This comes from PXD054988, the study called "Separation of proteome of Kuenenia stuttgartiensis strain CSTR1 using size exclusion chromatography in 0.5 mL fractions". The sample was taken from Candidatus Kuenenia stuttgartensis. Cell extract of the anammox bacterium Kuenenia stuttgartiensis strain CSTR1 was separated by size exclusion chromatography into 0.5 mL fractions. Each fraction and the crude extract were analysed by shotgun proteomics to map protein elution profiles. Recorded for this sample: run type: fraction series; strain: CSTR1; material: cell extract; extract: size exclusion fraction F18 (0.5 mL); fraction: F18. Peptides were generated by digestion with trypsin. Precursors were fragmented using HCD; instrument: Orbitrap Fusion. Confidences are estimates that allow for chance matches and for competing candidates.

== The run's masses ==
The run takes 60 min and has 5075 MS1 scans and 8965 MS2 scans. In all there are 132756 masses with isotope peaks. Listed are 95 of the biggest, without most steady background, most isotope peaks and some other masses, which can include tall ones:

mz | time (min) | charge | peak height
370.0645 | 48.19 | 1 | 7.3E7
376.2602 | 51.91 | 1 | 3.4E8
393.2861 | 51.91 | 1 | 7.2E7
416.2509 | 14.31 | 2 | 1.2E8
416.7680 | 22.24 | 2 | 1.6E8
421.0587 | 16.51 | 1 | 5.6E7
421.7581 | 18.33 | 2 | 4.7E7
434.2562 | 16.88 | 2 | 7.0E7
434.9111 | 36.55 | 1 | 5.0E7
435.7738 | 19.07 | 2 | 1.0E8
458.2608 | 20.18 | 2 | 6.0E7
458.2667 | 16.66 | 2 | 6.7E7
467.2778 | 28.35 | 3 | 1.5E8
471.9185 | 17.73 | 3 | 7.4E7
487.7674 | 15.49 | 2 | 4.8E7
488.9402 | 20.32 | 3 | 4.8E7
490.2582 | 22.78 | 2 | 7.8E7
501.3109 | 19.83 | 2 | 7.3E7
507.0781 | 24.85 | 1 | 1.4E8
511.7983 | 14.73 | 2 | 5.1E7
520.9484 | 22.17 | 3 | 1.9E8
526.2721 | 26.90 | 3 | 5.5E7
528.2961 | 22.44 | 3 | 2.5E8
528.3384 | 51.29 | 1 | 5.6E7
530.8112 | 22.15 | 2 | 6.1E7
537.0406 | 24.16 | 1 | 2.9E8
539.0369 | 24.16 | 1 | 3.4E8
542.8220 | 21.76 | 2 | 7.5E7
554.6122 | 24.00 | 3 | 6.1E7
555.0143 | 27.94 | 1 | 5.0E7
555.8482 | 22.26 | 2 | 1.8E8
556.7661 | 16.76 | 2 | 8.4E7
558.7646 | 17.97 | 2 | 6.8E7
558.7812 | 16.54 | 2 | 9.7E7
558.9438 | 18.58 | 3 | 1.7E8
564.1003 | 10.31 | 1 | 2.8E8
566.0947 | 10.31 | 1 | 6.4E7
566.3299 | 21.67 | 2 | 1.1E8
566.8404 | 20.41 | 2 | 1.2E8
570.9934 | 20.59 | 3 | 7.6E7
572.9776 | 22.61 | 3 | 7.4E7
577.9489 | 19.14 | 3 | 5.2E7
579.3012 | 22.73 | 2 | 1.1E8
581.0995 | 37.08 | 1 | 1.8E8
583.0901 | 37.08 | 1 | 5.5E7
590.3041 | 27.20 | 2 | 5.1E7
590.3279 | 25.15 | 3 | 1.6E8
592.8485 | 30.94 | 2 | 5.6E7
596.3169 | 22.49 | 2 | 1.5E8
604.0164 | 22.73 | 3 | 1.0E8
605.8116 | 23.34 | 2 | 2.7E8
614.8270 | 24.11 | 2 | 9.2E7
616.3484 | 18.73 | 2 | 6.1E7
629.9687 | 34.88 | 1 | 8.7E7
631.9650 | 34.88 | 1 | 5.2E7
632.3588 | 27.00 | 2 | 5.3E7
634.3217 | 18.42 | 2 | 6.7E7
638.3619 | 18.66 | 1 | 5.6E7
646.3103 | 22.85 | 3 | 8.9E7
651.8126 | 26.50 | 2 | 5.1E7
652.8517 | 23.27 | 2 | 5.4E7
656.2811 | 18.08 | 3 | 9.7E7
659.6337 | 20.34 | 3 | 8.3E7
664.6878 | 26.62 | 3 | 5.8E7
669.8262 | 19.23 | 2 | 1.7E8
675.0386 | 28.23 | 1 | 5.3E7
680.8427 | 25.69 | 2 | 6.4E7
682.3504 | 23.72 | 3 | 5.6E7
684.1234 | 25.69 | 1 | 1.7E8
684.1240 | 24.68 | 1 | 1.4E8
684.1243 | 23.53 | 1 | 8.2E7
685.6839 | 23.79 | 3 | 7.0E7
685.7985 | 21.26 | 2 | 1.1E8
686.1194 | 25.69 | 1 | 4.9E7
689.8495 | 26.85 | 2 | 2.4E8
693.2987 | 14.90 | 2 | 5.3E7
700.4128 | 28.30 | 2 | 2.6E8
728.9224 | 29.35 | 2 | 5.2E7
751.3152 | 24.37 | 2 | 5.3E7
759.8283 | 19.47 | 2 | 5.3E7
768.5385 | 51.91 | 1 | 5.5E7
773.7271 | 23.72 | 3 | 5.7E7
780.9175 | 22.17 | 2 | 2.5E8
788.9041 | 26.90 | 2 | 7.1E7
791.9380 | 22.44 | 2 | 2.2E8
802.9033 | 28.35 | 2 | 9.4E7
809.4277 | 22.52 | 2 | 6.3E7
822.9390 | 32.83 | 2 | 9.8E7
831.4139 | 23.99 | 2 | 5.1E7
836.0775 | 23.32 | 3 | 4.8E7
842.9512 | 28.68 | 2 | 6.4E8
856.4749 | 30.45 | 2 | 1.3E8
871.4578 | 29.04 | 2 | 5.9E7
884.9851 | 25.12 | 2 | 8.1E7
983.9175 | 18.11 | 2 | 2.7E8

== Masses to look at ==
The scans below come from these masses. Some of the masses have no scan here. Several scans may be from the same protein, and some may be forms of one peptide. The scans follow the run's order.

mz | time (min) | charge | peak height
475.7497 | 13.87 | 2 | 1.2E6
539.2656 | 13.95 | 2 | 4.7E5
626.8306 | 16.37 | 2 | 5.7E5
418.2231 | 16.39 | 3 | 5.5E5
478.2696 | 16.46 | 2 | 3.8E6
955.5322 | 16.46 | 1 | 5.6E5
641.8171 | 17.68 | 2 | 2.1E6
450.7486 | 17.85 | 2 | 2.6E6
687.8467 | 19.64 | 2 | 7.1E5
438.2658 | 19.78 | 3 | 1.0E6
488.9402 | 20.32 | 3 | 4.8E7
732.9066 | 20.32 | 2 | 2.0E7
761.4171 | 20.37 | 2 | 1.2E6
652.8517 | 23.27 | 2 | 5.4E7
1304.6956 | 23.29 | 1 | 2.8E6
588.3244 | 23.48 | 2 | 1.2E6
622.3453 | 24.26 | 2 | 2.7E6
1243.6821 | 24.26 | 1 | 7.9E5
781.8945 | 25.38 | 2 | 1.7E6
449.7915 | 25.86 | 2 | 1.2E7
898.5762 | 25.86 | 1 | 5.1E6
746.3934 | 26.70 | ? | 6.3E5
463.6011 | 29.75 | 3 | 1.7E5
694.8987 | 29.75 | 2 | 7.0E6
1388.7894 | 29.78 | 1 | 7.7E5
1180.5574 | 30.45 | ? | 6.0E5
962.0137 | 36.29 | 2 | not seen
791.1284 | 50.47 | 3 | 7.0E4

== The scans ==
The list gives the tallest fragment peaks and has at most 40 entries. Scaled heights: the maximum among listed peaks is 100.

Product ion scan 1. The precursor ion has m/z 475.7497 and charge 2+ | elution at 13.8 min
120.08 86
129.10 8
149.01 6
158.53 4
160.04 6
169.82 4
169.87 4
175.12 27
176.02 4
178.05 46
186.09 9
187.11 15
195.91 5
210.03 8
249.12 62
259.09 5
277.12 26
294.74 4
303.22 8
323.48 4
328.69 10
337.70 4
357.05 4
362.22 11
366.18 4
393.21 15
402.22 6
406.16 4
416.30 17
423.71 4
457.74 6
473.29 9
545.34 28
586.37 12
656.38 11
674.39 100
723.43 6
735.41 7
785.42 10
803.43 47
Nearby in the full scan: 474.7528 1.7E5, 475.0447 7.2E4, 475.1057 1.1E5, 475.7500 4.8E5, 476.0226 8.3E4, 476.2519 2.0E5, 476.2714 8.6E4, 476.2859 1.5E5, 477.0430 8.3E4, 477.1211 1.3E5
Ions assigned: 674.39: y5, 120.08: imm F, 249.12: a2, 803.43: y6, 545.34: y4, 175.12: y1, 277.12: b2, 416.30: y3, 393.21: y6-H2O 2+, 656.38: y5-H2O, 785.42: y6-H2O, 328.69: y5-H2O 2+, 303.22: y2, 402.22: y6 2+, 259.09: internal EE, 406.16: b3, 337.70: y5 2+
First choice: FEEEIKR
P(correct): 0.99
Protein: Ribulose-phosphate 3-epimerase (Rpe, Q1PZ79, Kuenenia stuttgartiensis)

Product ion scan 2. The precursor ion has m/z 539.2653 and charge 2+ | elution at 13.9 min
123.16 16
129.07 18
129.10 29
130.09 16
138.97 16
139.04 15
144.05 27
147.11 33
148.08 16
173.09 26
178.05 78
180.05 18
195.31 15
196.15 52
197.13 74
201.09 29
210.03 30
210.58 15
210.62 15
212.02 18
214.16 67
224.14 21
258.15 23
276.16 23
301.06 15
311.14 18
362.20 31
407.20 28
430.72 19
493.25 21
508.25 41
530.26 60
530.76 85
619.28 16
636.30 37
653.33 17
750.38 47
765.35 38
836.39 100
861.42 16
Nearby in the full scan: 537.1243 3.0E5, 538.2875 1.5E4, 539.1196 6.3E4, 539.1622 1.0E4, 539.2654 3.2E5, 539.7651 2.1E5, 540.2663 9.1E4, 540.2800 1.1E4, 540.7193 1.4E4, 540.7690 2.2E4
Ions assigned: 836.39: y7, 214.16: a2, 530.26: precursor-H2O 2+, 508.25: y4, 765.35: y6, 636.30: y5, 147.11: y1, 201.09: internal AE, 129.10: y1-H2O, 407.20: y3, 173.09: internal AE-CO, 258.15: y2-H2O, 276.16: y2, 224.14: b2-H2O, 653.33: b6-H2O, 619.28: y5-NH3, 130.09: y1-NH3
First choice: QIAEQTMEK
P(correct): 0.99
Protein: Ribulose-phosphate 3-epimerase (Rpe, Q1PZ79, Kuenenia stuttgartiensis)

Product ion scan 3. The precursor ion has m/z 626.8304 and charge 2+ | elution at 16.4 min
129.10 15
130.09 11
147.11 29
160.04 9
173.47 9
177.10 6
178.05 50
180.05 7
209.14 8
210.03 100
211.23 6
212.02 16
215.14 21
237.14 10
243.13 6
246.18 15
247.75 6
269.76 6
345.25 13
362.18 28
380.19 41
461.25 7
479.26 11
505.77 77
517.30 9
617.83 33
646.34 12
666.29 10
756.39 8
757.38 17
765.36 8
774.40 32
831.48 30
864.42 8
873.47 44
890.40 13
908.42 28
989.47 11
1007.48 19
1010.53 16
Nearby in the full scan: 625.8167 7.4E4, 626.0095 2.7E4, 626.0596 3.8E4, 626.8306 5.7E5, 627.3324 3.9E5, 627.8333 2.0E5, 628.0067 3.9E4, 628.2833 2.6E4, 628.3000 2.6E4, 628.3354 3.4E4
Ions assigned: 505.77: y9 2+, 873.47: y8, 380.19: b3, 617.83: precursor-H2O 2+, 774.40: y7, 147.11: y1, 362.18: b3-H2O, 908.42: b8, 215.14: a2, 1007.48: b9, 757.38: y7-NH3, 1010.53: y9, 129.10: y1-H2O, 246.18: y2, 890.40: b8-H2O, 345.25: y3, 646.34: y6, 130.09: y1-NH3, 989.47: b9-H2O, 479.26: b4, 237.14: internal HV, 517.30: y5, 756.39: y7-H2O, 209.14: internal HV-CO, 461.25: b4-H2O, 243.13: b2
First choice: EIHVQEGDVVK
P(correct): 0.99
Protein: Lipoyl-binding domain-containing protein (kustc0487, Q1PVI6, Kuenenia stuttgartiensis)

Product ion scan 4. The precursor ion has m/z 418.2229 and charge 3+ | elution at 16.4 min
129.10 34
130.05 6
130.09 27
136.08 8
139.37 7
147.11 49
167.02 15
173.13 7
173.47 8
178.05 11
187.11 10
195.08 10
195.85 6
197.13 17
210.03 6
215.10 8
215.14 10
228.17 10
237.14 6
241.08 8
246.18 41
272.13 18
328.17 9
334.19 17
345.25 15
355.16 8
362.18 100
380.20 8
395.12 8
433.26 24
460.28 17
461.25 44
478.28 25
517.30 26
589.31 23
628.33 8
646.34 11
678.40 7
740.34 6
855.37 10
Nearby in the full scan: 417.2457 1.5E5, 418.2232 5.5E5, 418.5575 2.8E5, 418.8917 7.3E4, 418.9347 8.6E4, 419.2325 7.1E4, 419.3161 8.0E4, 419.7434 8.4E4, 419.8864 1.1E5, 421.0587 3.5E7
Same neutral mass as scan 3, in a different charge state and at about the same time. Recurring here: scan 3's b3, y1, y2, y3, y5 and y6.
Ions assigned: 362.18: b3-H2O, 147.11: y1, 461.25: b4-H2O, 246.18: y2, 129.10: y1-H2O, 130.09: y1-NH3, 517.30: y5, 478.28: internal IHVQ, 589.31: b5-H2O, 272.13: internal GDV, 460.28: y4, 345.25: y3, 646.34: y6, 228.17: y2-H2O, 187.11: internal DV-CO, 215.14: a2, 215.10: internal DV, 628.33: y6-H2O, 380.20: b3, 173.13: y3 2+, 237.14: internal HV
First choice: EIHVQEGDVVK
P(correct): 0.99
Protein: Lipoyl-binding domain-containing protein (kustc0487, Q1PVI6, Kuenenia stuttgartiensis)

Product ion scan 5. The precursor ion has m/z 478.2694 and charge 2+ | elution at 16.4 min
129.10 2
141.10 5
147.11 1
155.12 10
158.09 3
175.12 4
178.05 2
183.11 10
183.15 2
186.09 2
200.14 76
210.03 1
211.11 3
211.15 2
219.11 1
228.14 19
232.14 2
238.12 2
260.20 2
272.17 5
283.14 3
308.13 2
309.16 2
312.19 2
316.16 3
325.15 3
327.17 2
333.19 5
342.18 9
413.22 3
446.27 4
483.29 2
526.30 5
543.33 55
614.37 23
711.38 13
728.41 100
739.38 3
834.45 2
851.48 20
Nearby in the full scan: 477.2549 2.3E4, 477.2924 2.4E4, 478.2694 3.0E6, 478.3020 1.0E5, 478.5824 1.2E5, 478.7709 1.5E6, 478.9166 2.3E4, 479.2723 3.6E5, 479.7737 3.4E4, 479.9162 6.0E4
Ions assigned: 728.41: y7, 200.14: a2, 543.33: y5, 614.37: y6, 228.14: b2, 711.38: y7-NH3, 342.18: b3, 526.30: y5-NH3, 272.17: y5 2+, 333.19: y3, 446.27: y4, 175.12: y1, 316.16: y3-NH3, 413.22: b4, 158.09: y1-NH3, 325.15: b3-NH3, 211.11: b2-NH3, 283.14: internal NAP, 183.15: internal PI-CO, 186.09: internal NA, 232.14: y2, 312.19: internal PIT, 211.15: internal PI
First choice: NINAPITGR
P(correct): 0.99
Protein: Lipoyl-binding domain-containing protein (kustc0487, Q1PVI6, Kuenenia stuttgartiensis)

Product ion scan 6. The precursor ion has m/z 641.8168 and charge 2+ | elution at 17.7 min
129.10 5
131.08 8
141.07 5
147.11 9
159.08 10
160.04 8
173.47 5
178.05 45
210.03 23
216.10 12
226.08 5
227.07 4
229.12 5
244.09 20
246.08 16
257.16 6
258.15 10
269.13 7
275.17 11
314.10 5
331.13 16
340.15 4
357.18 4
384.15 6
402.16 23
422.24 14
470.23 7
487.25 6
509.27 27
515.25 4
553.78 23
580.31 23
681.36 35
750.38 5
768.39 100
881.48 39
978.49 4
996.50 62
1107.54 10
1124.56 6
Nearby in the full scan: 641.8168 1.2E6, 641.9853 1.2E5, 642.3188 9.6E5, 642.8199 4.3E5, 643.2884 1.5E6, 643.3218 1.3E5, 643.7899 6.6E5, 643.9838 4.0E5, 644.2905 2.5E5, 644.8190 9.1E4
Ions assigned: 768.39: y7, 996.50: y9, 881.48: y8, 681.36: y6, 509.27: y4, 553.78: y10-H2O 2+, 580.31: y5, 402.16: b4, 244.09: internal QD, 331.13: internal SQD, 422.24: y3, 216.10: internal SQ, 275.17: y2, 1107.54: y10-NH3, 258.15: y2-NH3, 159.08: b2, 147.11: y1, 131.08: a2, 269.13: b3-H2O, 257.16: y2-H2O, 1124.56: y10, 487.25: a5, 384.15: b4-H2O, 750.38: y7-H2O, 129.10: y1-H2O, 229.12: internal DL, 141.07: b2-H2O, 978.49: y9-H2O, 515.25: b5, 357.18: internal QDL
First choice: ASQDLSTASFQK
P(correct): 0.99
Protein: DUF2281 domain-containing protein (KsCSTR_00380, Q1PVA0, Kuenenia stuttgartiensis)

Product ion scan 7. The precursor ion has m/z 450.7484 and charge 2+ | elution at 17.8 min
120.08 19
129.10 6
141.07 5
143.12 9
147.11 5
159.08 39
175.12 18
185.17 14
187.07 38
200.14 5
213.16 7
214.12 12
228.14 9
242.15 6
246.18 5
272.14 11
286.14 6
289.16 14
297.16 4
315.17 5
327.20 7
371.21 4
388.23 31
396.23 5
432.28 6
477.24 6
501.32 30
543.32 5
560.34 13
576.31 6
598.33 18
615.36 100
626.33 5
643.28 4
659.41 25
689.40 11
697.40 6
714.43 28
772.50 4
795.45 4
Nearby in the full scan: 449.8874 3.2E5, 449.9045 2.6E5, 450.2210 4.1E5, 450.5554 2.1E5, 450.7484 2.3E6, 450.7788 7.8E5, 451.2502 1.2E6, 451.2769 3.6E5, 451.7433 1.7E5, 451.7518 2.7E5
Ions assigned: 615.36: y5, 159.08: a2, 187.07: b2, 388.23: y3, 501.32: y4, 714.43: y6, 175.12: y1, 598.33: y5-NH3, 289.16: y2, 185.17: internal LV-CO, 214.12: internal VN, 272.14: y2-NH3, 228.14: internal NL, 327.20: internal VNL, 213.16: internal LV, 697.40: y6-NH3, 286.14: b3, 200.14: internal NL-CO, 371.21: y3-NH3
First choice: DAVNLVNR
P(correct): 0.99
Protein: Ribulose-phosphate 3-epimerase (Rpe, Q1PZ79, Kuenenia stuttgartiensis)

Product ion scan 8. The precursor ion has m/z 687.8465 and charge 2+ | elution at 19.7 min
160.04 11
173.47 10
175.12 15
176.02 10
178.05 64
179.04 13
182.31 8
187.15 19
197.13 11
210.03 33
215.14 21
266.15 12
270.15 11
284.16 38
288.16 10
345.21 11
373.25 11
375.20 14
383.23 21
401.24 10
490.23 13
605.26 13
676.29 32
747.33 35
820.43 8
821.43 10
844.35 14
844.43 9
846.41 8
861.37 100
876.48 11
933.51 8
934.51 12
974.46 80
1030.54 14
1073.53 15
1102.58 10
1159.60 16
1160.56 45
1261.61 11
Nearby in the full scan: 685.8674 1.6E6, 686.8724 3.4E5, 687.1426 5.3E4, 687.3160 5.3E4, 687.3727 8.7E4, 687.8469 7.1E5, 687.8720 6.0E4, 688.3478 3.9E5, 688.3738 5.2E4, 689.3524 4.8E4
Ions assigned: 861.37: y8, 974.46: y9, 1160.56: y11, 284.16: b3-H2O, 747.33: y7, 676.29: y6, 383.23: b4-H2O, 215.14: b2, 187.15: a2, 1073.53: y10, 175.12: y1, 375.20: y3, 844.35: y8-NH3, 490.23: y4, 605.26: y5, 197.13: b2-H2O, 1261.61: y12, 373.25: a4, 270.15: internal TSV-H2O, 401.24: b4, 288.16: internal TSV
First choice: ITSVINAADDAER
P(correct): 0.99
Protein: Strongly similar to S-adenosylmethionine synthetase (metK, Q1PXH5, Kuenenia stuttgartiensis)

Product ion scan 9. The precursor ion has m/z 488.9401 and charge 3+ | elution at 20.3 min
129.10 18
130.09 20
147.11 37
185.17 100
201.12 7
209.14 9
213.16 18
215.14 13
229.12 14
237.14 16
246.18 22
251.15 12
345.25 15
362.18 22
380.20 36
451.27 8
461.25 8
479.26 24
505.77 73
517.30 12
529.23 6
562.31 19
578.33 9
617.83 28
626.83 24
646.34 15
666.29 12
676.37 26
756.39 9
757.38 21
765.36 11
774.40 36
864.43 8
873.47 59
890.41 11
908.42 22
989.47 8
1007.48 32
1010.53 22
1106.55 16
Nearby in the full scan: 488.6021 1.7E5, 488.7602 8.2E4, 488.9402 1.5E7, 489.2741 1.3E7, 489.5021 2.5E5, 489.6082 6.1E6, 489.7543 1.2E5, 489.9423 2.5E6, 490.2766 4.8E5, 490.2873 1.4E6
Relative to scan 4, this peptide measures about 212.15 Da heavier. Recurring here: scan 4's y1, y2, y3, y5 and y6.
Ions assigned: 185.17: a2, 505.77: y9 2+, 873.47: y8, 147.11: y1, 774.40: y7, 380.20: internal EIH, 617.83: y11-H2O 2+, 676.37: y12 2+, 479.26: internal VEIH, 626.83: y11 2+, 362.18: internal EIH-H2O, 246.18: y2, 1010.53: y9, 757.38: y7-NH3, 130.09: y1-NH3, 562.31: y10 2+, 213.16: b2, 129.10: y1-H2O, 237.14: internal HV, 646.34: y6, 345.25: y3, 229.12: internal VE, 517.30: y5, 251.15: internal IH, 756.39: y7-H2O, 209.14: internal HV-CO, 201.12: internal VE-CO
First choice: LVEIHVQEGDVVK
P(correct): 0.99
Protein: Lipoyl-binding domain-containing protein (kustc0487, Q1PVI6, Kuenenia stuttgartiensis)

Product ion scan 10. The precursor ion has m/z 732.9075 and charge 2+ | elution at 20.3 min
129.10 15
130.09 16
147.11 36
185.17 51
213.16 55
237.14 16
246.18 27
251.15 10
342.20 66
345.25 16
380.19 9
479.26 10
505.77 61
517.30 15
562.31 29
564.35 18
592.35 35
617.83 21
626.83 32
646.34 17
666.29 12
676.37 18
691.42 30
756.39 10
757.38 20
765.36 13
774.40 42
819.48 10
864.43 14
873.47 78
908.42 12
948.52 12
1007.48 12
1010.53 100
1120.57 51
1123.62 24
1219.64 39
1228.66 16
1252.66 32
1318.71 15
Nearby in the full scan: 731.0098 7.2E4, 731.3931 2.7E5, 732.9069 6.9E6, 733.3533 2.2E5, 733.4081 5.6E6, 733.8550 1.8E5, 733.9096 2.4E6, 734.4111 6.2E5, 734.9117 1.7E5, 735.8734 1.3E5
The same neutral mass as scan 9, in a different charge state and at about the same time. Shared peaks include scan 9's y6, y7, y8, y9, y9 2+, y10 2+, y11 2+ and y12 2+.
Ions assigned: 1010.53: y9, 873.47: y8, 342.20: b3, 505.77: y9 2+, 213.16: b2, 1120.57: b10, 185.17: a2, 774.40: y7, 1219.64: b11, 147.11: y1, 592.35: b5, 1252.66: y11, 626.83: y11 2+, 691.42: b6, 562.31: y10 2+, 246.18: y2, 1123.62: y10, 617.83: y11-H2O 2+, 757.38: y7-NH3, 676.37: y12 2+, 564.35: a5, 646.34: y6, 345.25: y3, 237.14: internal HV, 130.09: y1-NH3, 1318.71: b12, 517.30: y5, 129.10: y1-H2O, 948.52: b8, 479.26: internal VEIH, 819.48: b7, 756.39: y7-H2O, 251.15: internal IH, 380.19: internal EIH
First choice: LVEIHVQEGDVVK
P(correct): 0.99
Protein: Lipoyl-binding domain-containing protein (kustc0487, Q1PVI6, Kuenenia stuttgartiensis)

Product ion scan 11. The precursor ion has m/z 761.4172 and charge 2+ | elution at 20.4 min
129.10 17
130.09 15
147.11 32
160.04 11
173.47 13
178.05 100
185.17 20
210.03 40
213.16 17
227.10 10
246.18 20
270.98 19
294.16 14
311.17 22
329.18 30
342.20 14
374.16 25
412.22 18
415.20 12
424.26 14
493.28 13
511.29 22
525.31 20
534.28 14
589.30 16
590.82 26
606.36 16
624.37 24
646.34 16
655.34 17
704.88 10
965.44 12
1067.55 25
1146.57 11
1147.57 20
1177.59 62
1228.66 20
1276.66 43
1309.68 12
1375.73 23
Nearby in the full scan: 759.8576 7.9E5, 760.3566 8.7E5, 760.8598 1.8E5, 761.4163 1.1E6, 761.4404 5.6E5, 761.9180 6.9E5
Compared with scan 10, this peptide measures about 57.02 Da heavier. Shared peaks include scan 10's b2, b3, y1, y2 and y6. Shifted by that mass, divided by the ion's charge: scan 10's b10 to 1177.59, b11 to 1276.66, b12 to 1375.73, y9 to 1067.55, y9 2+ to 534.28.
Ions assigned: 1177.59: b10, 1276.66: b11, 147.11: y1, 590.82: y10 2+, 1067.55: y9, 1375.73: b12, 246.18: y2, 185.17: a2, 213.16: b2, 129.10: y1-H2O, 655.34: y11 2+, 589.30: b10 2+, 646.34: y6, 130.09: y1-NH3, 342.20: b3, 294.16: internal H[+57.0215]V, 534.28: y9 2+, 1309.68: y11, 704.88: y12 2+
First choice: LVEIH[+57.0215]VQEGDVVK
P(correct): 0.70
Protein: Lipoyl-binding domain-containing protein (kustc0487, Q1PVI6, Kuenenia stuttgartiensis), if the peptide is right

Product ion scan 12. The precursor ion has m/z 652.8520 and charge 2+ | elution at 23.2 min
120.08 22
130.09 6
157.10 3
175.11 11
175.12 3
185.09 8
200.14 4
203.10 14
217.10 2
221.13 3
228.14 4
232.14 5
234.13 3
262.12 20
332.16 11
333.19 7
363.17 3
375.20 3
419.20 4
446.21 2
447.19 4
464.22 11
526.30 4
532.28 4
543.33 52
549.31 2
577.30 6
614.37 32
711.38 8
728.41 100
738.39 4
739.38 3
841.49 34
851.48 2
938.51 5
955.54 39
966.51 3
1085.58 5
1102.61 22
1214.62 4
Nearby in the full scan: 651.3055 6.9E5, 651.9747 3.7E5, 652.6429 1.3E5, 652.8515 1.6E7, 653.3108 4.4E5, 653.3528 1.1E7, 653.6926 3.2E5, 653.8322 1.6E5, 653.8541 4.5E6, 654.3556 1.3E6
Against scan 5, this peptide measures about 349.17 Da heavier. Recurring here: that scan's y1, y2, y3, y5, y6 and y7. Moved by the same mass: that scan's b2 to 577.30 (b5 here).
Ions assigned: 728.41: y7, 543.33: y5, 955.54: y9, 841.49: y8, 614.37: y6, 1102.61: y10, 120.08: imm F, 262.12: internal FN, 203.10: b2, 175.11: a2, 332.16: b3-H2O, 464.22: b4, 185.09: b2-H2O, 711.38: y7-NH3, 333.19: y3, 577.30: b5, 232.14: y2, 938.51: y9-NH3, 1085.58: y10-NH3, 526.30: y5-NH3, 200.14: internal NI-CO, 447.19: b4-NH3, 228.14: internal NI, 363.17: internal TFN, 375.20: internal FNI, 234.13: internal FN-CO, 175.12: y1, 446.21: b4-H2O, 549.31: a5
First choice: TTFNINAPITGR
P(correct): 0.99
Protein: Lipoyl-binding domain-containing protein (kustc0487, Q1PVI6, Kuenenia stuttgartiensis)

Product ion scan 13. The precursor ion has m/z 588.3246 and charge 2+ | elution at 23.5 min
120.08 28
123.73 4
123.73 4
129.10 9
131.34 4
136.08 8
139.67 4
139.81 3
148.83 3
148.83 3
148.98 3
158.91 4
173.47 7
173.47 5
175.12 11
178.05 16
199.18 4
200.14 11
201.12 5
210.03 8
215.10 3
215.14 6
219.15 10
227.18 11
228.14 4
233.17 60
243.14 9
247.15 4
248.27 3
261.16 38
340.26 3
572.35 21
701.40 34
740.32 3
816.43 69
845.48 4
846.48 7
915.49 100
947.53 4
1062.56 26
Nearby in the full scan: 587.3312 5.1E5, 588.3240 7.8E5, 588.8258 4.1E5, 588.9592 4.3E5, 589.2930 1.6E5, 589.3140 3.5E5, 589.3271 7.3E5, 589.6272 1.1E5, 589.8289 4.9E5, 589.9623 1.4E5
Ions assigned: 915.49: y8, 816.43: y7, 233.17: a2, 261.16: b2, 701.40: y6, 120.08: imm F, 1062.56: y9, 572.35: y5, 175.12: y1, 219.15: internal FV-CO, 247.15: internal FV, 215.10: internal VD
First choice: IFVDEGQLVR
P(correct): 0.99
Protein: AcrA family multidrug efflux protein-like protein (acrA_3, A0A2C9CHT4, Kuenenia stuttgartiensis)

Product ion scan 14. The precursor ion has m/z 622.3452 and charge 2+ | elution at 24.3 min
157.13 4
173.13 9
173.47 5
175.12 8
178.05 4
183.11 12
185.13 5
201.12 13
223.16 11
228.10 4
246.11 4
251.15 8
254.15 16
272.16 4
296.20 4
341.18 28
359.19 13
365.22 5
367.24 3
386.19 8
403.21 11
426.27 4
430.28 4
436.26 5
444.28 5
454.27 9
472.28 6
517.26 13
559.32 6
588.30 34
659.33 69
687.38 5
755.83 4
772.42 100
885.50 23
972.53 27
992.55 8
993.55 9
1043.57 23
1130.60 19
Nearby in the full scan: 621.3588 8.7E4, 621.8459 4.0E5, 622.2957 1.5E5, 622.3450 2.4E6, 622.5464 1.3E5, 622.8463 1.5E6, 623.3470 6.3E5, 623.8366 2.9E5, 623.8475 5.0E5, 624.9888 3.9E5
Ions assigned: 772.42: y7, 659.33: y6, 588.30: y5, 341.18: b4-H2O, 972.53: y9, 885.50: y8, 1043.57: y10, 1130.60: y11, 254.15: b3-H2O, 201.12: b2, 359.19: b4, 517.26: y4, 183.11: b2-H2O, 403.21: y3, 173.13: a2, 454.27: b5-H2O, 386.19: y3-NH3, 175.12: y1, 472.28: b5, 185.13: internal LA, 444.28: a5, 228.10: internal SAS-H2O, 246.11: internal SAS, 272.16: b3, 157.13: internal LA-CO
First choice: ISASILAANPMR
P(correct): 0.99
Protein: Ribulose-phosphate 3-epimerase (Rpe, Q1PZ79, Kuenenia stuttgartiensis)

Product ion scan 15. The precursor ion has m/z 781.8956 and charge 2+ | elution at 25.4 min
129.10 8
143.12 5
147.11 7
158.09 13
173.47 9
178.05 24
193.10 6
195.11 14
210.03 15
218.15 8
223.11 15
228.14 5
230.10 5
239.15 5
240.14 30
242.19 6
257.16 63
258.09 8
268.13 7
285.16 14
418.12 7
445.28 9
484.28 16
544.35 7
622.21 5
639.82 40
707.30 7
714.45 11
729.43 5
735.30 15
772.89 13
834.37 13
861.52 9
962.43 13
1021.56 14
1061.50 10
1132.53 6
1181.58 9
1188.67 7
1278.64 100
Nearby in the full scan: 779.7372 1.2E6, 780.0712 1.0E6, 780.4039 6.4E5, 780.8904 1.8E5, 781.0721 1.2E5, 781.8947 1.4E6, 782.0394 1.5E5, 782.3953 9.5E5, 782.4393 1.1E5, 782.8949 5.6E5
Ions assigned: -
First choice: none found

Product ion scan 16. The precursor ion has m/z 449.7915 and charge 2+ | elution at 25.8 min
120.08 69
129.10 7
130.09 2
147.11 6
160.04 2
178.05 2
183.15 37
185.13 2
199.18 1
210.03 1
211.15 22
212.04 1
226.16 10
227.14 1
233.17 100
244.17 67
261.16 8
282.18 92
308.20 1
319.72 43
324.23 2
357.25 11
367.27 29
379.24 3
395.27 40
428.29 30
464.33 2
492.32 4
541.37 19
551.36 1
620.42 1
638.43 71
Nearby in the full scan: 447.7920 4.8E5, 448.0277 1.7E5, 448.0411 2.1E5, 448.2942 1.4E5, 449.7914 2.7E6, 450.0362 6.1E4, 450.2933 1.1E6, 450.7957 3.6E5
Ions assigned: 233.17: a2, 282.18: internal PIA, 638.43: y6, 120.08: imm F, 244.17: y2, 319.72: y6 2+, 395.27: internal IPIA, 183.15: internal IP-CO, 428.29: y4, 211.15: internal IP, 541.37: y5, 357.25: y3, 226.16: y2-H2O, 261.16: b2, 129.10: y1-H2O, 147.11: y1, 492.32: internal PIALP, 130.09: y1-NH3, 324.23: internal IPI, 185.13: internal IA, 227.14: y2-NH3
First choice: FIPIALPK
P(correct): 0.99
Protein: Ribulose-phosphate 3-epimerase (Rpe, Q1PZ79, Kuenenia stuttgartiensis)

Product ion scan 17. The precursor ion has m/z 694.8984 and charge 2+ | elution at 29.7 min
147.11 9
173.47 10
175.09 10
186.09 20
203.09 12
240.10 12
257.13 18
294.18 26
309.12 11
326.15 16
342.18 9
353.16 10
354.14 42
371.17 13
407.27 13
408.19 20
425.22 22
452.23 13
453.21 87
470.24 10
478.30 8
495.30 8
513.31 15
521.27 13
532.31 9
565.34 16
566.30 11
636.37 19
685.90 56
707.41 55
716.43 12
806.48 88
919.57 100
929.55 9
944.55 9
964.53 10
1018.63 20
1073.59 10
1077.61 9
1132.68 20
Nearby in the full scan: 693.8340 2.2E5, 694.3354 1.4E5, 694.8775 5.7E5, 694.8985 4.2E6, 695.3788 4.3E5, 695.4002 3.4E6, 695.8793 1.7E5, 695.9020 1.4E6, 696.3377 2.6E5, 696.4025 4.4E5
Ions assigned: 919.57: y9, 806.48: y8, 453.21: b5-NH3, 685.90: precursor-H2O 2+, 707.41: y7, 354.14: b4-NH3, 294.18: y2, 1018.63: y10, 186.09: b2, 1132.68: y11, 636.37: y6, 257.13: b3, 565.34: y5, 407.27: y3, 371.17: b4, 452.23: b5-H2O, 240.10: b3-NH3, 566.30: b6-NH3, 964.53: b11-H2O, 470.24: b5, 353.16: b4-H2O, 1077.61: b12-H2O, 342.18: internal GANV, 147.11: y1, 478.30: y4
First choice: QGANVIVAASAIFK
P(correct): 0.99
Protein: Ribulose-phosphate 3-epimerase (Rpe, Q1PZ79, Kuenenia stuttgartiensis)
Another precursor seems to contribute: AMLEDIAILTNGK, 2+, precursor 694.88. Ions: 203.09: b2, 532.31: y5, 716.43: y7, 944.55: y9, 1073.59: y10

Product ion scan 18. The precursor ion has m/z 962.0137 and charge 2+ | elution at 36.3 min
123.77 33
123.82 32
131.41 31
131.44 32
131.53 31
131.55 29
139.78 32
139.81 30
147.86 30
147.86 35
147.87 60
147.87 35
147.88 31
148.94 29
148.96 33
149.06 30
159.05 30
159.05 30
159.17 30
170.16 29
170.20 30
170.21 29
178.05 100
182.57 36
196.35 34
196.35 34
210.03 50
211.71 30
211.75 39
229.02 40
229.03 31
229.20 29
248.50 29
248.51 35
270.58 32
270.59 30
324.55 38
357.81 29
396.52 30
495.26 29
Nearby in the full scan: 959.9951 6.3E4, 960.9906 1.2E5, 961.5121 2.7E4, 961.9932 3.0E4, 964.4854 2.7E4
Ions assigned: -
First choice: no confident match

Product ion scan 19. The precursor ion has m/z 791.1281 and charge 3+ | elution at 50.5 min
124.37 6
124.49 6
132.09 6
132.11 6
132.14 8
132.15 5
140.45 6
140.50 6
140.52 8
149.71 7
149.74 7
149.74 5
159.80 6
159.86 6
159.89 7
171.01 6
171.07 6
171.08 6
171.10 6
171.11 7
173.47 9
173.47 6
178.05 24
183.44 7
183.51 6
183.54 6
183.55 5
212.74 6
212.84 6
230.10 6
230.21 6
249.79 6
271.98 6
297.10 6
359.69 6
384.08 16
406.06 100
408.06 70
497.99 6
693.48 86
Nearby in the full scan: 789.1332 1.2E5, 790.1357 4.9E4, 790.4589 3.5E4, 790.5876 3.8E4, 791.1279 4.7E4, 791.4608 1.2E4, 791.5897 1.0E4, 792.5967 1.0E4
Ions assigned: -
First choice: unknown

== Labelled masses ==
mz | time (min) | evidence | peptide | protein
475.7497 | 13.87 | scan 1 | FEEEIKR | Rpe
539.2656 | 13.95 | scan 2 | QIAEQTMEK | Rpe
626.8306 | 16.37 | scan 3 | EIHVQEGDVVK | Lipoyl-binding domain-containing protein (Q1PVI6)
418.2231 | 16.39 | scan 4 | EIHVQEGDVVK | Lipoyl-binding domain-containing protein (Q1PVI6)
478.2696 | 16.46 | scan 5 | NINAPITGR | Lipoyl-binding domain-containing protein (Q1PVI6)
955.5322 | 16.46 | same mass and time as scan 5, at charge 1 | NINAPITGR | Lipoyl-binding domain-containing protein (Q1PVI6)
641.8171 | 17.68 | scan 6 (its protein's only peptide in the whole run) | ASQDLSTASFQK | DUF2281 domain-containing protein (Q1PVA0) (rests on one peptide)
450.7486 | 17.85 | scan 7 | DAVNLVNR | Rpe
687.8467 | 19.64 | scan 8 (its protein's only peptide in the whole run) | ITSVINAADDAER | metK (rests on one peptide)
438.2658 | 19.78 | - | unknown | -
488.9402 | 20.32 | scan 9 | LVEIHVQEGDVVK | Lipoyl-binding domain-containing protein (Q1PVI6)
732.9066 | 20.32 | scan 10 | LVEIHVQEGDVVK | Lipoyl-binding domain-containing protein (Q1PVI6)
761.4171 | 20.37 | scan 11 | LVEIH[+57.0215]VQEGDVVK (uncertain) | Lipoyl-binding domain-containing protein (Q1PVI6), if the peptide is right
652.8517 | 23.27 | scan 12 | TTFNINAPITGR | Lipoyl-binding domain-containing protein (Q1PVI6)
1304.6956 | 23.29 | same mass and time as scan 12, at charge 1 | TTFNINAPITGR | Lipoyl-binding domain-containing protein (Q1PVI6)
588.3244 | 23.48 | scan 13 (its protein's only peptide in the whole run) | IFVDEGQLVR | AcrA family multidrug efflux protein-like protein (A0A2C9CHT4) (rests on one peptide)
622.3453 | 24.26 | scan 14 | ISASILAANPMR | Rpe
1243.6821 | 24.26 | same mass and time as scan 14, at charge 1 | ISASILAANPMR | Rpe
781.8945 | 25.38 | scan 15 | unknown | -
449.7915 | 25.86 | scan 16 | FIPIALPK | Rpe
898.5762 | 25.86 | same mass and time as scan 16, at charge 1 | FIPIALPK | Rpe
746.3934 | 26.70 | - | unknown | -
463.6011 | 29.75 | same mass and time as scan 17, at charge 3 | QGANVIVAASAIFK | Rpe
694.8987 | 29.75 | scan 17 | QGANVIVAASAIFK | Rpe
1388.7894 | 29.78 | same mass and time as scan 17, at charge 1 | QGANVIVAASAIFK | Rpe
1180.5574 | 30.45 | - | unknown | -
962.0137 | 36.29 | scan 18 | unknown | -
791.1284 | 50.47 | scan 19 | unknown | -

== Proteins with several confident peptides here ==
- Scans 1, 2, 7, 14, 16 and 17: 6 peptides of Ribulose-phosphate 3-epimerase (Rpe, Q1PZ79, Kuenenia stuttgartiensis). These scans cover residues 7-25, 152-159, 190-203 and 216-232 of its 232 residues.
- Scans 3, 4, 5, 9, 10 and 12: 4 peptides of Lipoyl-binding domain-containing protein (kustc0487, Q1PVI6, Kuenenia stuttgartiensis). These scans cover residues 163-187 of its 216 residues. Scan 11 may belong here too.